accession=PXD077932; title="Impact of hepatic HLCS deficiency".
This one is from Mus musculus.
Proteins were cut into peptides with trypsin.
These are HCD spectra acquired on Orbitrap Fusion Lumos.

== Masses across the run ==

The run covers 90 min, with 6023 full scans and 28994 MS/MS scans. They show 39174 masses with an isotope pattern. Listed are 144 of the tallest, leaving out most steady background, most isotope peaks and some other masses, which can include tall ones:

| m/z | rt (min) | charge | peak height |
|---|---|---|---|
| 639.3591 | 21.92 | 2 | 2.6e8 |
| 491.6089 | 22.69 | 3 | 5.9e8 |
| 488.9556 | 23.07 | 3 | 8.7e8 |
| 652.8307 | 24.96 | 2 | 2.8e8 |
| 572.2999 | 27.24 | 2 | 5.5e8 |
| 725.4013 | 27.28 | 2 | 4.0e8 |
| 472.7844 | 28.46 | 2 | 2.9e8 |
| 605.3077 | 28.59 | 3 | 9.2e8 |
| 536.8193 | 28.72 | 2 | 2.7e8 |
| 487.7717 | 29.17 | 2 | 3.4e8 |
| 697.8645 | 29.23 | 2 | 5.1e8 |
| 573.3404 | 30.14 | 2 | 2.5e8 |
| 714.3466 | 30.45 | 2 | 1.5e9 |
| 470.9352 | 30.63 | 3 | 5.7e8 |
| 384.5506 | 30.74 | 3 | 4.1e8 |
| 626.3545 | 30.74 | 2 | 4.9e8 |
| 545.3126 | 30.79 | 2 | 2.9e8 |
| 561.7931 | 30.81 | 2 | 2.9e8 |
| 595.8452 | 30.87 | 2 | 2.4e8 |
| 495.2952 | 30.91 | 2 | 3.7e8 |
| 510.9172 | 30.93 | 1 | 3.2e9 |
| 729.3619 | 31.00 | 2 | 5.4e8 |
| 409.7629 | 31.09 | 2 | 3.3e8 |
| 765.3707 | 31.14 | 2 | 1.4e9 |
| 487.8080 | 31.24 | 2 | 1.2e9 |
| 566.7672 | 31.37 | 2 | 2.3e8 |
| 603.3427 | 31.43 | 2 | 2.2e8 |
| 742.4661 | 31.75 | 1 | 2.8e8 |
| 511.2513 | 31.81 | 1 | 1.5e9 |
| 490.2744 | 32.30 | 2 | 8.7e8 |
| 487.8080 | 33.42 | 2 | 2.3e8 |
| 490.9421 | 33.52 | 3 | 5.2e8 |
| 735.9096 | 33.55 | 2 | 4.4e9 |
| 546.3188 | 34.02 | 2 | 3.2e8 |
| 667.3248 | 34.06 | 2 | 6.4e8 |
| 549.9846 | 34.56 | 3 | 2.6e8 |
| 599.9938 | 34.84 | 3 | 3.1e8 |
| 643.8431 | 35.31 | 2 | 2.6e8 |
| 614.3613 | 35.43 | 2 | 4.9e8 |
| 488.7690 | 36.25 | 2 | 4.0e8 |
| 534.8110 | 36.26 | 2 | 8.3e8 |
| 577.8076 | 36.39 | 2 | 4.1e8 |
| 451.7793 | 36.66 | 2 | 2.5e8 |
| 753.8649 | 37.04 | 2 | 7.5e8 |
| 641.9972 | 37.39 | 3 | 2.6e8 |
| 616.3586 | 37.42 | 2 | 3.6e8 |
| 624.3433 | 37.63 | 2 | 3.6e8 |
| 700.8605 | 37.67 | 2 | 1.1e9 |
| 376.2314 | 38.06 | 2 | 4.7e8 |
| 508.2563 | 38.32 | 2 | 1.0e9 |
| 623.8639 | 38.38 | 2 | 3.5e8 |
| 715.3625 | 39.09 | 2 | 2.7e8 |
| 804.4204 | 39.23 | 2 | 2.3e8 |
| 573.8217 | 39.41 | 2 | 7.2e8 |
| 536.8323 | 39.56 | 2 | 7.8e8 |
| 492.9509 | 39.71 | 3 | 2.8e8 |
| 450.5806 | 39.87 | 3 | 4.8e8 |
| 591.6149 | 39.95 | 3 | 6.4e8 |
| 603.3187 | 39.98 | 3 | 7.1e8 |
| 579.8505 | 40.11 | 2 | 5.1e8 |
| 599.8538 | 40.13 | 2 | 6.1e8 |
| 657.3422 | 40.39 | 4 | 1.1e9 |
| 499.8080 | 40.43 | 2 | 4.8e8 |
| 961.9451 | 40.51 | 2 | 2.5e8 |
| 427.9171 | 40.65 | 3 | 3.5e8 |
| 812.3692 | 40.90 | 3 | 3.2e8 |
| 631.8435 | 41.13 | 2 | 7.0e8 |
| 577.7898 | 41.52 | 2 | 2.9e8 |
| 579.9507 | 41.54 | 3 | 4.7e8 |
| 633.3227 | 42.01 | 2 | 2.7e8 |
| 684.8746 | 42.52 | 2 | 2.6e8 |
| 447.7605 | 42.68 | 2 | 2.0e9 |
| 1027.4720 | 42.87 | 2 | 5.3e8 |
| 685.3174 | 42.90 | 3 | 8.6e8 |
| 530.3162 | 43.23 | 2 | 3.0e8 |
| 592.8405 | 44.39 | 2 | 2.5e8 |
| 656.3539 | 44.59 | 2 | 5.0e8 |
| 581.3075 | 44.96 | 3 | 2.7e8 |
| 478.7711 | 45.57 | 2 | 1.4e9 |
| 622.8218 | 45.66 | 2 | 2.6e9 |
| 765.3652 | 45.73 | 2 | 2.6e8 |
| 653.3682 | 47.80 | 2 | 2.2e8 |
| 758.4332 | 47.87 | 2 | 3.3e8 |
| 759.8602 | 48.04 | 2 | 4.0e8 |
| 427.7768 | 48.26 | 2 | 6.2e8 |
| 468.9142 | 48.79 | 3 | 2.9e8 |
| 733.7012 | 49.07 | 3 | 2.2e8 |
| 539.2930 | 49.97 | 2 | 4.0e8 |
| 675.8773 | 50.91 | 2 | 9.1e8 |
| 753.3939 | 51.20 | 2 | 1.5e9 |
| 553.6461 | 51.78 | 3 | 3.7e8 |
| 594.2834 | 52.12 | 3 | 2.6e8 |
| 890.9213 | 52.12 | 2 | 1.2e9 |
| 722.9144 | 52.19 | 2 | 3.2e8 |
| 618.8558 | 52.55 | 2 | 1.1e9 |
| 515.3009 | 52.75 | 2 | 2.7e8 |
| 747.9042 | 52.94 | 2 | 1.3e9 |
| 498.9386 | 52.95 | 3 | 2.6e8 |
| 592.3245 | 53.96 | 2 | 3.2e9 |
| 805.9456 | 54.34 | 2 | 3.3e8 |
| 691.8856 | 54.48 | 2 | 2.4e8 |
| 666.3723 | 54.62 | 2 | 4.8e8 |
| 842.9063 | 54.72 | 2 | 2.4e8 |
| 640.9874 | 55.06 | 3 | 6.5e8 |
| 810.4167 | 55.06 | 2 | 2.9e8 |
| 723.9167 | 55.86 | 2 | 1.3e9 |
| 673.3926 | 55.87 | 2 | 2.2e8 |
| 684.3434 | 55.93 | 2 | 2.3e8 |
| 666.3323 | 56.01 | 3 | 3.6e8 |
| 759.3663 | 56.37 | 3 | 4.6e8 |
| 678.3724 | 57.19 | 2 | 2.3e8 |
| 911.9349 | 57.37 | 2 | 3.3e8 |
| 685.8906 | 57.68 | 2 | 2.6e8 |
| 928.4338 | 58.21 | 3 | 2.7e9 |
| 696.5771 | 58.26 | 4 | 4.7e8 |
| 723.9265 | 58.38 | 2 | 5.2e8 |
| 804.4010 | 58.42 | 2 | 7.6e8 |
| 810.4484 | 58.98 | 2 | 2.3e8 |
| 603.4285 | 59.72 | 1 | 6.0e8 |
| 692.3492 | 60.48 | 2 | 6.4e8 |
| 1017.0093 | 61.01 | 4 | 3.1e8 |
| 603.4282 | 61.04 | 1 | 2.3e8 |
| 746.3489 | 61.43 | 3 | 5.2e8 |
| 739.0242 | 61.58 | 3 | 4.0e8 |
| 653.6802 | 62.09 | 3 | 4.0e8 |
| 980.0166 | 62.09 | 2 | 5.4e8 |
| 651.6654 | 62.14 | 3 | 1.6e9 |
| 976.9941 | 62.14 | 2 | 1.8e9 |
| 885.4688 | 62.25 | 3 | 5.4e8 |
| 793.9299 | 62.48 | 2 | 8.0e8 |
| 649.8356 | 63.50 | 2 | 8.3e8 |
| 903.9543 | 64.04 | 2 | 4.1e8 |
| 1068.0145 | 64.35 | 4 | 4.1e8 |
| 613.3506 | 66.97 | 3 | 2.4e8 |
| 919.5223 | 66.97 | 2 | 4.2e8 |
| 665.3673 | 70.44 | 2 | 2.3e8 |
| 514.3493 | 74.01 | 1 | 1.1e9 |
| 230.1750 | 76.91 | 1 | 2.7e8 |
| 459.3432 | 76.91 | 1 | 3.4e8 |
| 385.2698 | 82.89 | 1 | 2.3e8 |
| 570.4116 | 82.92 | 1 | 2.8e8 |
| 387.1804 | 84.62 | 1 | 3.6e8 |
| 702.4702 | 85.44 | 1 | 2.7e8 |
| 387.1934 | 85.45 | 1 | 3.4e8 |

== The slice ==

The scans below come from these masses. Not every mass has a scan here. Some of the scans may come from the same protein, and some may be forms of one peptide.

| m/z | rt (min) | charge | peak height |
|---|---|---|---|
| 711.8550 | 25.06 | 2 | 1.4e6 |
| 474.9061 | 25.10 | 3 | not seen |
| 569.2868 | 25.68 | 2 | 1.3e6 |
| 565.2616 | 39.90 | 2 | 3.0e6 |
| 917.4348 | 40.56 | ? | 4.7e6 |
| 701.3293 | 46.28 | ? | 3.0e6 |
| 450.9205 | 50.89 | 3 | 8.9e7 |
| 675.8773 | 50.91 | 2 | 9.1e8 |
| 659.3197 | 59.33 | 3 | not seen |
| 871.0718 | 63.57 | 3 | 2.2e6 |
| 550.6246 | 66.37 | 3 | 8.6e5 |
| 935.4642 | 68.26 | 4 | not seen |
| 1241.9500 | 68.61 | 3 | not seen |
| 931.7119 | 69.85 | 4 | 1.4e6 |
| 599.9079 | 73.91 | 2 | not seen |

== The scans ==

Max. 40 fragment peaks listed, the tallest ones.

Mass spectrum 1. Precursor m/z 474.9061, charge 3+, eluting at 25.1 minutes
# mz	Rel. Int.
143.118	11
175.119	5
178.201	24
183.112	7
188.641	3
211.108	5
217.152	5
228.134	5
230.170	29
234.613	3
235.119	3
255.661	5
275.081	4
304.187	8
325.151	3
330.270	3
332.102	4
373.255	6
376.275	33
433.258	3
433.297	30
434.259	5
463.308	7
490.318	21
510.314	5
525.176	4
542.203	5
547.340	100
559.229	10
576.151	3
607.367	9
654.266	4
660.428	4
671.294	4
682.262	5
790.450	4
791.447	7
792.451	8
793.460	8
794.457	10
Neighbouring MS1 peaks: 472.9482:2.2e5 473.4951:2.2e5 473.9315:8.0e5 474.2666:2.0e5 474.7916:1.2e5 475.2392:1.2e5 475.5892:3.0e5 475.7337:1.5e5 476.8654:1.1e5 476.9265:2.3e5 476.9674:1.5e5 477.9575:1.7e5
Proposed peptide: LNNC[Carbamidomethyl]GM[Oxidation]GIGGGK[TMT6plex] (firm)
Source protein: Ran GTPase-activating protein 1 (Rangap1, P46061)
Peak labels: y4 = 547.34, y1 = 376.28, y2 = 433.30, whole tag = 230.17, y3 = 490.32, b5 = 559.23, y2++ = 217.15, b5-NH3 = 542.20, b2-NH3 = 211.11, b2 = 228.13, internal-NC[Carbamidomethyl]G = 332.10, internal-NC[Carbamidomethyl] = 275.08, y5 = 660.43, y1++ = 188.64, b3-NH3 = 325.15

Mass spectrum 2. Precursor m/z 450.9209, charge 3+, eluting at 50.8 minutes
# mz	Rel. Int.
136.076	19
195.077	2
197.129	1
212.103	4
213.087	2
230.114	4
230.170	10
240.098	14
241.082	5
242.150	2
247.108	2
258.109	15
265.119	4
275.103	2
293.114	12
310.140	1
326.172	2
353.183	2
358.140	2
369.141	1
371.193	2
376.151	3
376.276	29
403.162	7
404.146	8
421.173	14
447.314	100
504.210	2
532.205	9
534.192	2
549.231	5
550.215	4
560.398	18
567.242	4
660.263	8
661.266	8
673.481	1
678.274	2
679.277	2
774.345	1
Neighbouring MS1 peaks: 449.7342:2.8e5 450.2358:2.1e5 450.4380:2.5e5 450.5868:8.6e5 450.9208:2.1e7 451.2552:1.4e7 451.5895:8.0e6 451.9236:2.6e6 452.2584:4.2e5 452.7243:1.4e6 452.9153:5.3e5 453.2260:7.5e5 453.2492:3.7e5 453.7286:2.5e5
Proposed peptide: QEYEQLIAK[TMT6plex] (firm)
Source protein: Keratin, type I cytoskeletal 9 (KRT9, P35527, Homo sapiens) (or a close relative), a common contaminant
Peak labels: y2 = 447.31, y1 = 376.28, Y immonium = 136.08, y3 = 560.40, b2 = 258.11, b3 = 421.17, b2-H2O = 240.10, internal-EY = 293.11, whole tag = 230.17, b4-H2O = 532.21, b3-NH3 = 404.15, b5-H2O = 660.26, b3-H2O = 403.16, b2-NH3 = 241.08, internal-EY-CO = 265.12, b4 = 550.22, a2 = 230.11, internal-EQL-H2O = 353.18, b5 = 678.27, internal-QL = 242.15, internal-EY-H2O = 275.10, internal-EQL = 371.19, y4 = 673.48

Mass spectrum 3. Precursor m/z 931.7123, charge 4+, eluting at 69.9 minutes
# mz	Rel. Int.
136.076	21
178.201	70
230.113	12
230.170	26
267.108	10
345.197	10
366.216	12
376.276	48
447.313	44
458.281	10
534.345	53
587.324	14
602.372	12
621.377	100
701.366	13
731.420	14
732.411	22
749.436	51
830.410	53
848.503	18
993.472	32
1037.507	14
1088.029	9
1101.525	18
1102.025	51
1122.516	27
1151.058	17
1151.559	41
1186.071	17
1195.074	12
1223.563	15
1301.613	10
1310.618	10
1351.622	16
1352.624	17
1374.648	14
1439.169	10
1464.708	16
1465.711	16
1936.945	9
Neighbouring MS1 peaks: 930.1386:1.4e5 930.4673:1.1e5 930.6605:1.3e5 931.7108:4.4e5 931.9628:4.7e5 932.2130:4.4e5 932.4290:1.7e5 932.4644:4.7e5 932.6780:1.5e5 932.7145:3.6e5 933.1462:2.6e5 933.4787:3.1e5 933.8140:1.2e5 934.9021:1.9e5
Proposed peptide: [TMT6plex]-DIENQ[Deamidated]YETQITQIEHEVSSSGQEVQSSAK[TMT6plex] (good); else [TMT6plex]-DIEN[Deamidated]QYETQITQIEHEVSSSGQEVQSSAK[TMT6plex] (speculative)
The peaks do not settle the modification site.
Source protein: Keratin, type I cytoskeletal 9 (KRT9, P35527, Homo sapiens) (or a close relative), a common contaminant
Peak labels (first sequence): y4 = 621.38, b5 = 830.41, y3 = 534.35, y5 = 749.44, y1 = 376.28, y2 = 447.31, b17++ iso1 = 1151.56, b6 = 993.47, b7 = 1122.52, whole tag = 230.17, y5-NH3 = 732.41, Y immonium = 136.08, y6 = 848.50, b16++ = 1101.53, b18-NH3++ = 1186.07, b9 iso1 = 1352.62, b17++ = 1151.06, b9 = 1351.62, b10 iso1 = 1465.71, b10 = 1464.71, b8 = 1223.56, b3 = 587.32, y5-H2O = 731.42, b4 = 701.37, internal-TQ = 230.11, y5-H2O++ = 366.22, b2 = 458.28, internal-EH = 267.11, b1 = 345.20, b21-NH3++ = 1301.61

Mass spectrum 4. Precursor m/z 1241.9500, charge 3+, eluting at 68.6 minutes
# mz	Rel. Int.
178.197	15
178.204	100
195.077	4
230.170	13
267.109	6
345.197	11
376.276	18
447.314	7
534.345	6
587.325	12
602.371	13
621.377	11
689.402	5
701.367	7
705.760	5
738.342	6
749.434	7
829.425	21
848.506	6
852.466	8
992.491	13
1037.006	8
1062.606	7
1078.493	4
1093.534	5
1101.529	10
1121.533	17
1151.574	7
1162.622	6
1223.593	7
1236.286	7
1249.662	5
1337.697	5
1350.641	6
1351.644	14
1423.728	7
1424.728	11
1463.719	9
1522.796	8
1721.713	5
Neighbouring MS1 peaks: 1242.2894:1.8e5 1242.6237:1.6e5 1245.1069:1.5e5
Same neutral mass as scan 3, at another charge. A modification may sit on another residue here, which would move the fragments between the two sites. Shared peaks include that scan's b4, b16++, y1, y2, y3, y4, y5 and y6.
Proposed peptide: [TMT6plex]-DIENQYETQITQ[Deamidated]IEHEVSSSGQEVQSSAK[TMT6plex] (fair); else [TMT6plex]-DIENQYETQITQIEHEVSSSGQEVQSSAK[TMT6plex] at M+1 (speculative)
Source protein: Keratin, type I cytoskeletal 9 (KRT9, P35527, Homo sapiens) (or a close relative), a common contaminant
Peak labels (first sequence): b5 = 829.43, y1 = 376.28, b7 = 1121.53, b6 = 992.49, whole tag = 230.17, b3 = 587.33, b1 = 345.20, y12 iso1 = 1424.73, y4 = 621.38, b16++ = 1101.53, b10 = 1463.72, y13 = 1522.80, b15++ = 1037.01, y12 = 1423.73, y2 = 447.31, y5 = 749.43, b4 = 701.37, b9 = 1350.64, y3 = 534.35, y6 = 848.51, y9 = 1162.62, internal-EH = 267.11, y10 = 1249.66, a7 = 1093.53

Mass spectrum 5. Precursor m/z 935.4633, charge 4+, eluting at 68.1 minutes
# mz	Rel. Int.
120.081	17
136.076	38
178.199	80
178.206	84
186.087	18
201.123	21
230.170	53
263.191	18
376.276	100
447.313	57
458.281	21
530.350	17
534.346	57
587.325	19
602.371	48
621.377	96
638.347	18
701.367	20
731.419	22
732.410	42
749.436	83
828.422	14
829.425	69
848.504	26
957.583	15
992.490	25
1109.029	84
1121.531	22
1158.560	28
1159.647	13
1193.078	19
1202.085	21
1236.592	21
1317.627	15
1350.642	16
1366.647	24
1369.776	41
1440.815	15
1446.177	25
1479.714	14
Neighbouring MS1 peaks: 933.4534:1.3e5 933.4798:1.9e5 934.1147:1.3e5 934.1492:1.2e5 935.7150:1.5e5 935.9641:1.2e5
Compared with scan 3, the neutral mass is about 15.00 Da heavier. Shared peaks include scan 3's b3, b4, y1, y2, y3, y4, y5 and y6. Shifted by that mass, divided by the ion's charge: scan 3's b16++ to 1109.03, b17++ to 1158.56.
Proposed peptide: [TMT6plex]-DIENQYETQITQIEH[Oxidation]EVSSSGQEVQSSAK[TMT6plex] (tentative)
Source protein: Keratin, type I cytoskeletal 9 (KRT9, P35527, Homo sapiens) (or a close relative), a common contaminant, if the peptide is right
Peak labels: y1 = 376.28, y4 = 621.38, b16++ = 1109.03, y5 = 749.44, b5 = 829.43, y2 = 447.31, y3 = 534.35, whole tag = 230.17, y5-NH3 = 732.41, Y immonium = 136.08, b17++ = 1158.56, y6 = 848.50, b6 = 992.49, b23++ = 1446.18, b7 = 1121.53, y5-H2O = 731.42, b18++ = 1202.09, b19-H2O++ = 1236.59, b2 = 458.28, b4 = 701.37, b18-H2O++ = 1193.08, b3 = 587.33, internal-GQ = 186.09, b9 = 1350.64, b21++ = 1317.63

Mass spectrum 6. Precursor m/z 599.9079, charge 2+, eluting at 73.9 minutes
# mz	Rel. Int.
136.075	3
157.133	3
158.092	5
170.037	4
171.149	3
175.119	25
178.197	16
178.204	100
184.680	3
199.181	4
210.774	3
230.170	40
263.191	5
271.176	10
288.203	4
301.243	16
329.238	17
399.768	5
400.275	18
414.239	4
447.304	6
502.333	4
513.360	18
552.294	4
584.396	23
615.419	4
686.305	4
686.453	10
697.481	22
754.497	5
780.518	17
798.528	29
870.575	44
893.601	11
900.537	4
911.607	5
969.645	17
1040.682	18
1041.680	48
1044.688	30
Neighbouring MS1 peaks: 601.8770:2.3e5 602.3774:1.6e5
Proposed peptide: [TMT6plex]-VALALTLLR (firm)
Source protein: Cytochrome P450 CYP4F15 (Cyp4f15, Q99N18) (or a close relative)
Peak labels: y8 = 870.58, whole tag = 230.17, b6 = 798.53, y1 = 175.12, b4 = 584.40, b5 = 697.48, b2 = 400.28, b3 = 513.36, b1 = 329.24, b6-H2O = 780.52, a1 = 301.24, b7-H2O = 893.60, y6 = 686.45, y2-NH3 = 271.18, y1-NH3 = 158.09, b7 = 911.61, y5 = 615.42, y2 = 288.20, y4 = 502.33

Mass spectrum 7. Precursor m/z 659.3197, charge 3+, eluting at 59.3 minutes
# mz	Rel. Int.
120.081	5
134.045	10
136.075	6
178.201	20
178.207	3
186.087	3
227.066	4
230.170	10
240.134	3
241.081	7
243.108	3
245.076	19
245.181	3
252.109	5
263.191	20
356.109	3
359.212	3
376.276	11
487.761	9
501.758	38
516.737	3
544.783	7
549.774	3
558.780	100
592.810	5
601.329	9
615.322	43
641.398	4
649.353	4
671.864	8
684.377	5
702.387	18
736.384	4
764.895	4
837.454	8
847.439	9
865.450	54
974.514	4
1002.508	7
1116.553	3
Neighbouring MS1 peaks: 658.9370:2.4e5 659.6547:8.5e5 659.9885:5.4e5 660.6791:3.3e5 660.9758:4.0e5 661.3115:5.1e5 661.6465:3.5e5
Proposed peptide: [TMT6plex]-EIETYHNLLEGGQED (firm)
Source protein: Keratin, type I cytoskeletal 9 (KRT9, P35527, Homo sapiens) (or a close relative), a common contaminant
Peak labels: b7++ = 558.78, b5 = 865.45, b8++ = 615.32, b6++ = 501.76, y2-H2O = 245.08, b4 = 702.39, y1 = 134.05, whole tag = 230.17, b5-H2O = 847.44, b9++ = 671.86, a5 = 837.45, b6 = 1002.51, Y immonium = 136.08, internal-HN = 252.11, b4-H2O = 684.38, b10++ = 736.38, a6 = 974.51, b11++ = 764.90, b7-H2O++ = 549.77, internal-GGQ = 243.11, b7 = 1116.55, b1 = 359.21, internal-GQ = 186.09

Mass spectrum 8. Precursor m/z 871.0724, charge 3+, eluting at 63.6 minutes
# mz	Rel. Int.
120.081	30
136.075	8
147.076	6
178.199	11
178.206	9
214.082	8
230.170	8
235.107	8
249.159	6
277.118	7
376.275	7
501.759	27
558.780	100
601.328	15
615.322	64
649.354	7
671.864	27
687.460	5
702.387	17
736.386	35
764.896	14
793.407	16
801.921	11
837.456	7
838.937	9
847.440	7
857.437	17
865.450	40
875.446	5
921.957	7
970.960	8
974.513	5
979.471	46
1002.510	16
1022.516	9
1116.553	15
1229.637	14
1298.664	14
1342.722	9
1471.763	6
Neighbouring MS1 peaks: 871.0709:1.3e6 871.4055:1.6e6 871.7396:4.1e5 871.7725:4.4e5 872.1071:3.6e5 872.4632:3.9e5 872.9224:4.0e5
Against scan 7, the neutral mass is about 635.26 Da heavier. Shared peaks include scan 7's b6, b6++, b7, b7++, b8++, b9++, b10++ and b11++.
Proposed peptide: [TMT6plex]-EIETYHNLLEGGQEDFESSGAG (firm)
Source protein: Keratin, type I cytoskeletal 9 (KRT9, P35527, Homo sapiens) (or a close relative), a common contaminant
Peak labels: b7++ = 558.78, b8++ = 615.32, b15++ = 979.47, b5 = 865.45, b10++ = 736.39, F immonium = 120.08, b9++ = 671.86, b6++ = 501.76, b4 = 702.39, b13++ = 857.44, b6 = 1002.51, b12++ = 793.41, b7 = 1116.55, b8 = 1229.64, b11++ = 764.90, b9 = 1342.72, Y immonium = 136.08, b15-NH3++ = 970.96, whole tag = 230.17, b5-H2O = 847.44, a5 = 837.46, internal-FE = 277.12, b14++ = 921.96, y2 = 147.08, b10 = 1471.76, a6 = 974.51

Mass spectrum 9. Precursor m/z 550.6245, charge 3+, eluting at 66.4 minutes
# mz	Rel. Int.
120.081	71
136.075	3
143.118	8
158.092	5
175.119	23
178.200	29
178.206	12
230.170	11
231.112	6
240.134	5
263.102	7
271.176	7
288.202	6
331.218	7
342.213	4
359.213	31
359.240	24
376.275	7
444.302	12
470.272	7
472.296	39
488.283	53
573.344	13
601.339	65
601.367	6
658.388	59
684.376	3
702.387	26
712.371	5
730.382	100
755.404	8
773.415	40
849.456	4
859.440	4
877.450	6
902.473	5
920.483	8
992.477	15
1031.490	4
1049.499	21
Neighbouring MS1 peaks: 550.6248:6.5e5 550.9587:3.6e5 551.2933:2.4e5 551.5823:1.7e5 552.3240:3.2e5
Proposed peptide: [TMT6plex]-EIEEFDGLEALR (firm)
Source protein: Ran GTPase-activating protein 1 (Rangap1, P46061)
Peak labels: b4 = 730.38, F immonium = 120.08, b3 = 601.34, y6 = 658.39, y4 = 488.28, y7 = 773.42, b2 = 472.30, b1 = 359.21, a4 = 702.39, y3 = 359.24, y1 = 175.12, b7 = 1049.50, b6 = 992.48, a3 = 573.34, a2 = 444.30, whole tag = 230.17, y7-H2O = 755.40, y8 = 920.48, y2-NH3 = 271.18, internal-FD = 263.10, a1 = 331.22, y4-H2O = 470.27, b5 = 877.45, y5 = 601.37, y2 = 288.20, y1-NH3 = 158.09, b4-H2O = 712.37, y8-H2O = 902.47, y3-NH3 = 342.21, b5-H2O = 859.44, b7-H2O = 1031.49, a5 = 849.46

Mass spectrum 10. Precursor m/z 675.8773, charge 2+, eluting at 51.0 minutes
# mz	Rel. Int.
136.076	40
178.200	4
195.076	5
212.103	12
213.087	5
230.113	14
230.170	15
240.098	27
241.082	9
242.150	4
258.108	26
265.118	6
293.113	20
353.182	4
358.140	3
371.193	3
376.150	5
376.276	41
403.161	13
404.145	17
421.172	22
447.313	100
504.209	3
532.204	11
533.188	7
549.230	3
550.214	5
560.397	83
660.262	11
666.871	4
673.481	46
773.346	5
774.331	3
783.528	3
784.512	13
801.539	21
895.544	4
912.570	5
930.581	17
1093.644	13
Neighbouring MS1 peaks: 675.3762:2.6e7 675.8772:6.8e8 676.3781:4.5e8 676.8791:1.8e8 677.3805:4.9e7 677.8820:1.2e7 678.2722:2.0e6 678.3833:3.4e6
Same neutral mass as scan 2, at another charge and at about the same time. The peaks in common include scan 2's b2, b3, b4, y1, y2, y3 and y4.
Proposed peptide: QEYEQLIAK[TMT6plex] (firm)
Source protein: Keratin, type I cytoskeletal 9 (KRT9, P35527, Homo sapiens) (or a close relative), a common contaminant
Peak labels: y2 = 447.31, y3 = 560.40, y4 = 673.48, y1 = 376.28, Y immonium = 136.08, b2-H2O = 240.10, b2 = 258.11, b3 = 421.17, y5 = 801.54, internal-EY = 293.11, b3-NH3 = 404.15, y6 = 930.58, whole tag = 230.17, a2 = 230.11, b3-H2O = 403.16, y7 = 1093.64, y5-NH3 = 784.51, b4-H2O = 532.20, b5-H2O = 660.26, b2-NH3 = 241.08, b4-NH3 = 533.19, internal-EY-CO = 265.12, b6-H2O = 773.35, b4 = 550.21, y6-H2O = 912.57, internal-QL = 242.15, parent-H2O++ = 666.87, internal-EQL-H2O = 353.18, internal-EQL = 371.19, b6-NH3 = 774.33

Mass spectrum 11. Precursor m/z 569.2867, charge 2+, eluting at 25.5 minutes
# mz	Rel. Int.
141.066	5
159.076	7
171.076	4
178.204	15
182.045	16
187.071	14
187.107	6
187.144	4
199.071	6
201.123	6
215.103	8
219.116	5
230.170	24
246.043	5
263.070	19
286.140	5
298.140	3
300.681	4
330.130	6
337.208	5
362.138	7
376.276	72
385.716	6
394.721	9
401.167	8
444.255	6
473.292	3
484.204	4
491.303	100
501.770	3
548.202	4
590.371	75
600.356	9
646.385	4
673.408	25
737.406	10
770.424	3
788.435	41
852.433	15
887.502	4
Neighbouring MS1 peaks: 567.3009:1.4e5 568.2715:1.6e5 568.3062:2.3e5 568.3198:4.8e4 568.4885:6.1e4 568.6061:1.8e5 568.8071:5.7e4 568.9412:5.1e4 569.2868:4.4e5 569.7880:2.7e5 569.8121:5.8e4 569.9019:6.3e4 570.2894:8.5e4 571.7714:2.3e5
Proposed peptide: ADVDM[Oxidation]VDK[TMT6plex] (firm)
Source protein: Rabankyrin-5 (Ankfy1, Q810B6)
Peak labels: y2 = 491.30, y3 = 590.37, y1 = 376.28, y5-CH4SO = 788.44, y4-CH4SO = 673.41, whole tag = 230.17, internal-DM[Oxidation] = 263.07, y5 = 852.43, b2 = 187.07, y4 = 737.41, internal-DV = 215.10, b4 = 401.17, internal-VDM[Oxidation] = 362.14, a2 = 159.08, internal-DV-CO = 187.11, internal-DVD = 330.13, b3 = 286.14, b5 = 548.20, b5-CH4SO = 484.20, y6-CH4SO = 887.50, y2-H2O = 473.29

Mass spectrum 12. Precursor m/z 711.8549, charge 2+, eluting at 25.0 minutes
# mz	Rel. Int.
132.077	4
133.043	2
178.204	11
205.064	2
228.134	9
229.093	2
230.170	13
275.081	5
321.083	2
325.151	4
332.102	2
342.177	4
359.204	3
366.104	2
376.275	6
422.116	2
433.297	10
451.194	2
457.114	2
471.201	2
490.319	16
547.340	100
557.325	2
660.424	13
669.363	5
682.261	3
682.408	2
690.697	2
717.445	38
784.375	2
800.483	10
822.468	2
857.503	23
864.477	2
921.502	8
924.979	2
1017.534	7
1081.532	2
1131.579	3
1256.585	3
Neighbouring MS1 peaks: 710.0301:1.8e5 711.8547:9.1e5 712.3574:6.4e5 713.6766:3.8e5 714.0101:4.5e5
The same neutral mass as scan 1, at another charge and at about the same time. Recurring here: scan 1's b2, y1, y2, y3, y4 and y5.
Proposed peptide: LNNC[Carbamidomethyl]GM[Oxidation]GIGGGK[TMT6plex] (firm)
Source protein: Ran GTPase-activating protein 1 (Rangap1, P46061)
Peak labels: y4 = 547.34, y6 = 717.45, y8-CH4SO = 857.50, y3 = 490.32, y5 = 660.42, whole tag = 230.17, y7-CH4SO = 800.48, y2 = 433.30, b2 = 228.13, y8 = 921.50, y9-CH4SO = 1017.53, y1 = 376.28, internal-NC[Carbamidomethyl] = 275.08, b3-NH3 = 325.15, b3 = 342.18, y10-CH4SO = 1131.58, y9 = 1081.53, internal-GM[Oxidation] = 205.06, internal-C[Carbamidomethyl]GM[Oxidation]G = 422.12, internal-NC[Carbamidomethyl]G = 332.10, internal-NN = 229.09, C(cam) immonium = 133.04, y7 = 864.48

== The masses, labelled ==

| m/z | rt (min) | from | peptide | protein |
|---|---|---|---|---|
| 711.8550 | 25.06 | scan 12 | LNNC[Carbamidomethyl]GM[Oxidation]GIGGGK[TMT6plex] | Rangap1 |
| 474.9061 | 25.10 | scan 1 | LNNC[Carbamidomethyl]GM[Oxidation]GIGGGK[TMT6plex] | Rangap1 |
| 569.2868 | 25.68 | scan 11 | ADVDM[Oxidation]VDK[TMT6plex] | Ankfy1 |
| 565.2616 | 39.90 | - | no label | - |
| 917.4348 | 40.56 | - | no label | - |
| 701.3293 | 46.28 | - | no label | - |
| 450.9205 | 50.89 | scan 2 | QEYEQLIAK[TMT6plex] | KRT9 of Homo sapiens (or a close relative), a contaminant |
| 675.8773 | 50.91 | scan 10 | QEYEQLIAK[TMT6plex] | KRT9 of Homo sapiens (or a close relative), a contaminant |
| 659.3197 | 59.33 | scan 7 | [TMT6plex]-EIETYHNLLEGGQED | KRT9 of Homo sapiens (or a close relative), a contaminant |
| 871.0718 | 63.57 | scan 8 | [TMT6plex]-EIETYHNLLEGGQEDFESSGAG | KRT9 of Homo sapiens (or a close relative), a contaminant |
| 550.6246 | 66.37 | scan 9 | [TMT6plex]-EIEEFDGLEALR | Rangap1 |
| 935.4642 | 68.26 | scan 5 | [TMT6plex]-DIENQYETQITQIEH[Oxidation]EVSSSGQEVQSSAK[TMT6plex] (uncertain) | KRT9 of Homo sapiens (or a close relative), a contaminant, if the peptide is right |
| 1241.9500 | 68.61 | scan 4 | [TMT6plex]-DIENQYETQITQ[Deamidated]IEHEVSSSGQEVQSSAK[TMT6plex] (modification uncertain) | KRT9 of Homo sapiens (or a close relative), a contaminant |
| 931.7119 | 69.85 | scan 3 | [TMT6plex]-DIENQ[Deamidated]YETQITQIEHEVSSSGQEVQSSAK[TMT6plex] (site uncertain) | KRT9 of Homo sapiens (or a close relative), a contaminant |
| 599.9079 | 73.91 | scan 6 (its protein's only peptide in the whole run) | [TMT6plex]-VALALTLLR | Cyp4f15 (or a close relative) (rests on one peptide) |

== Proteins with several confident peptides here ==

- Scans 1, 9 and 12: 2 peptides of Ran GTPase-activating protein 1 (Rangap1, P46061). These scans cover residues 44-55 and 149-160 of its 589 residues.
- Scans 2, 3, 4, 7, 8 and 10: 4 peptides of Keratin, type I cytoskeletal 9 (KRT9, P35527, Homo sapiens), a common contaminant. These scans cover residues 328-336, 340-368 and 450-471 of its 623 residues. Scan 5 may belong here too.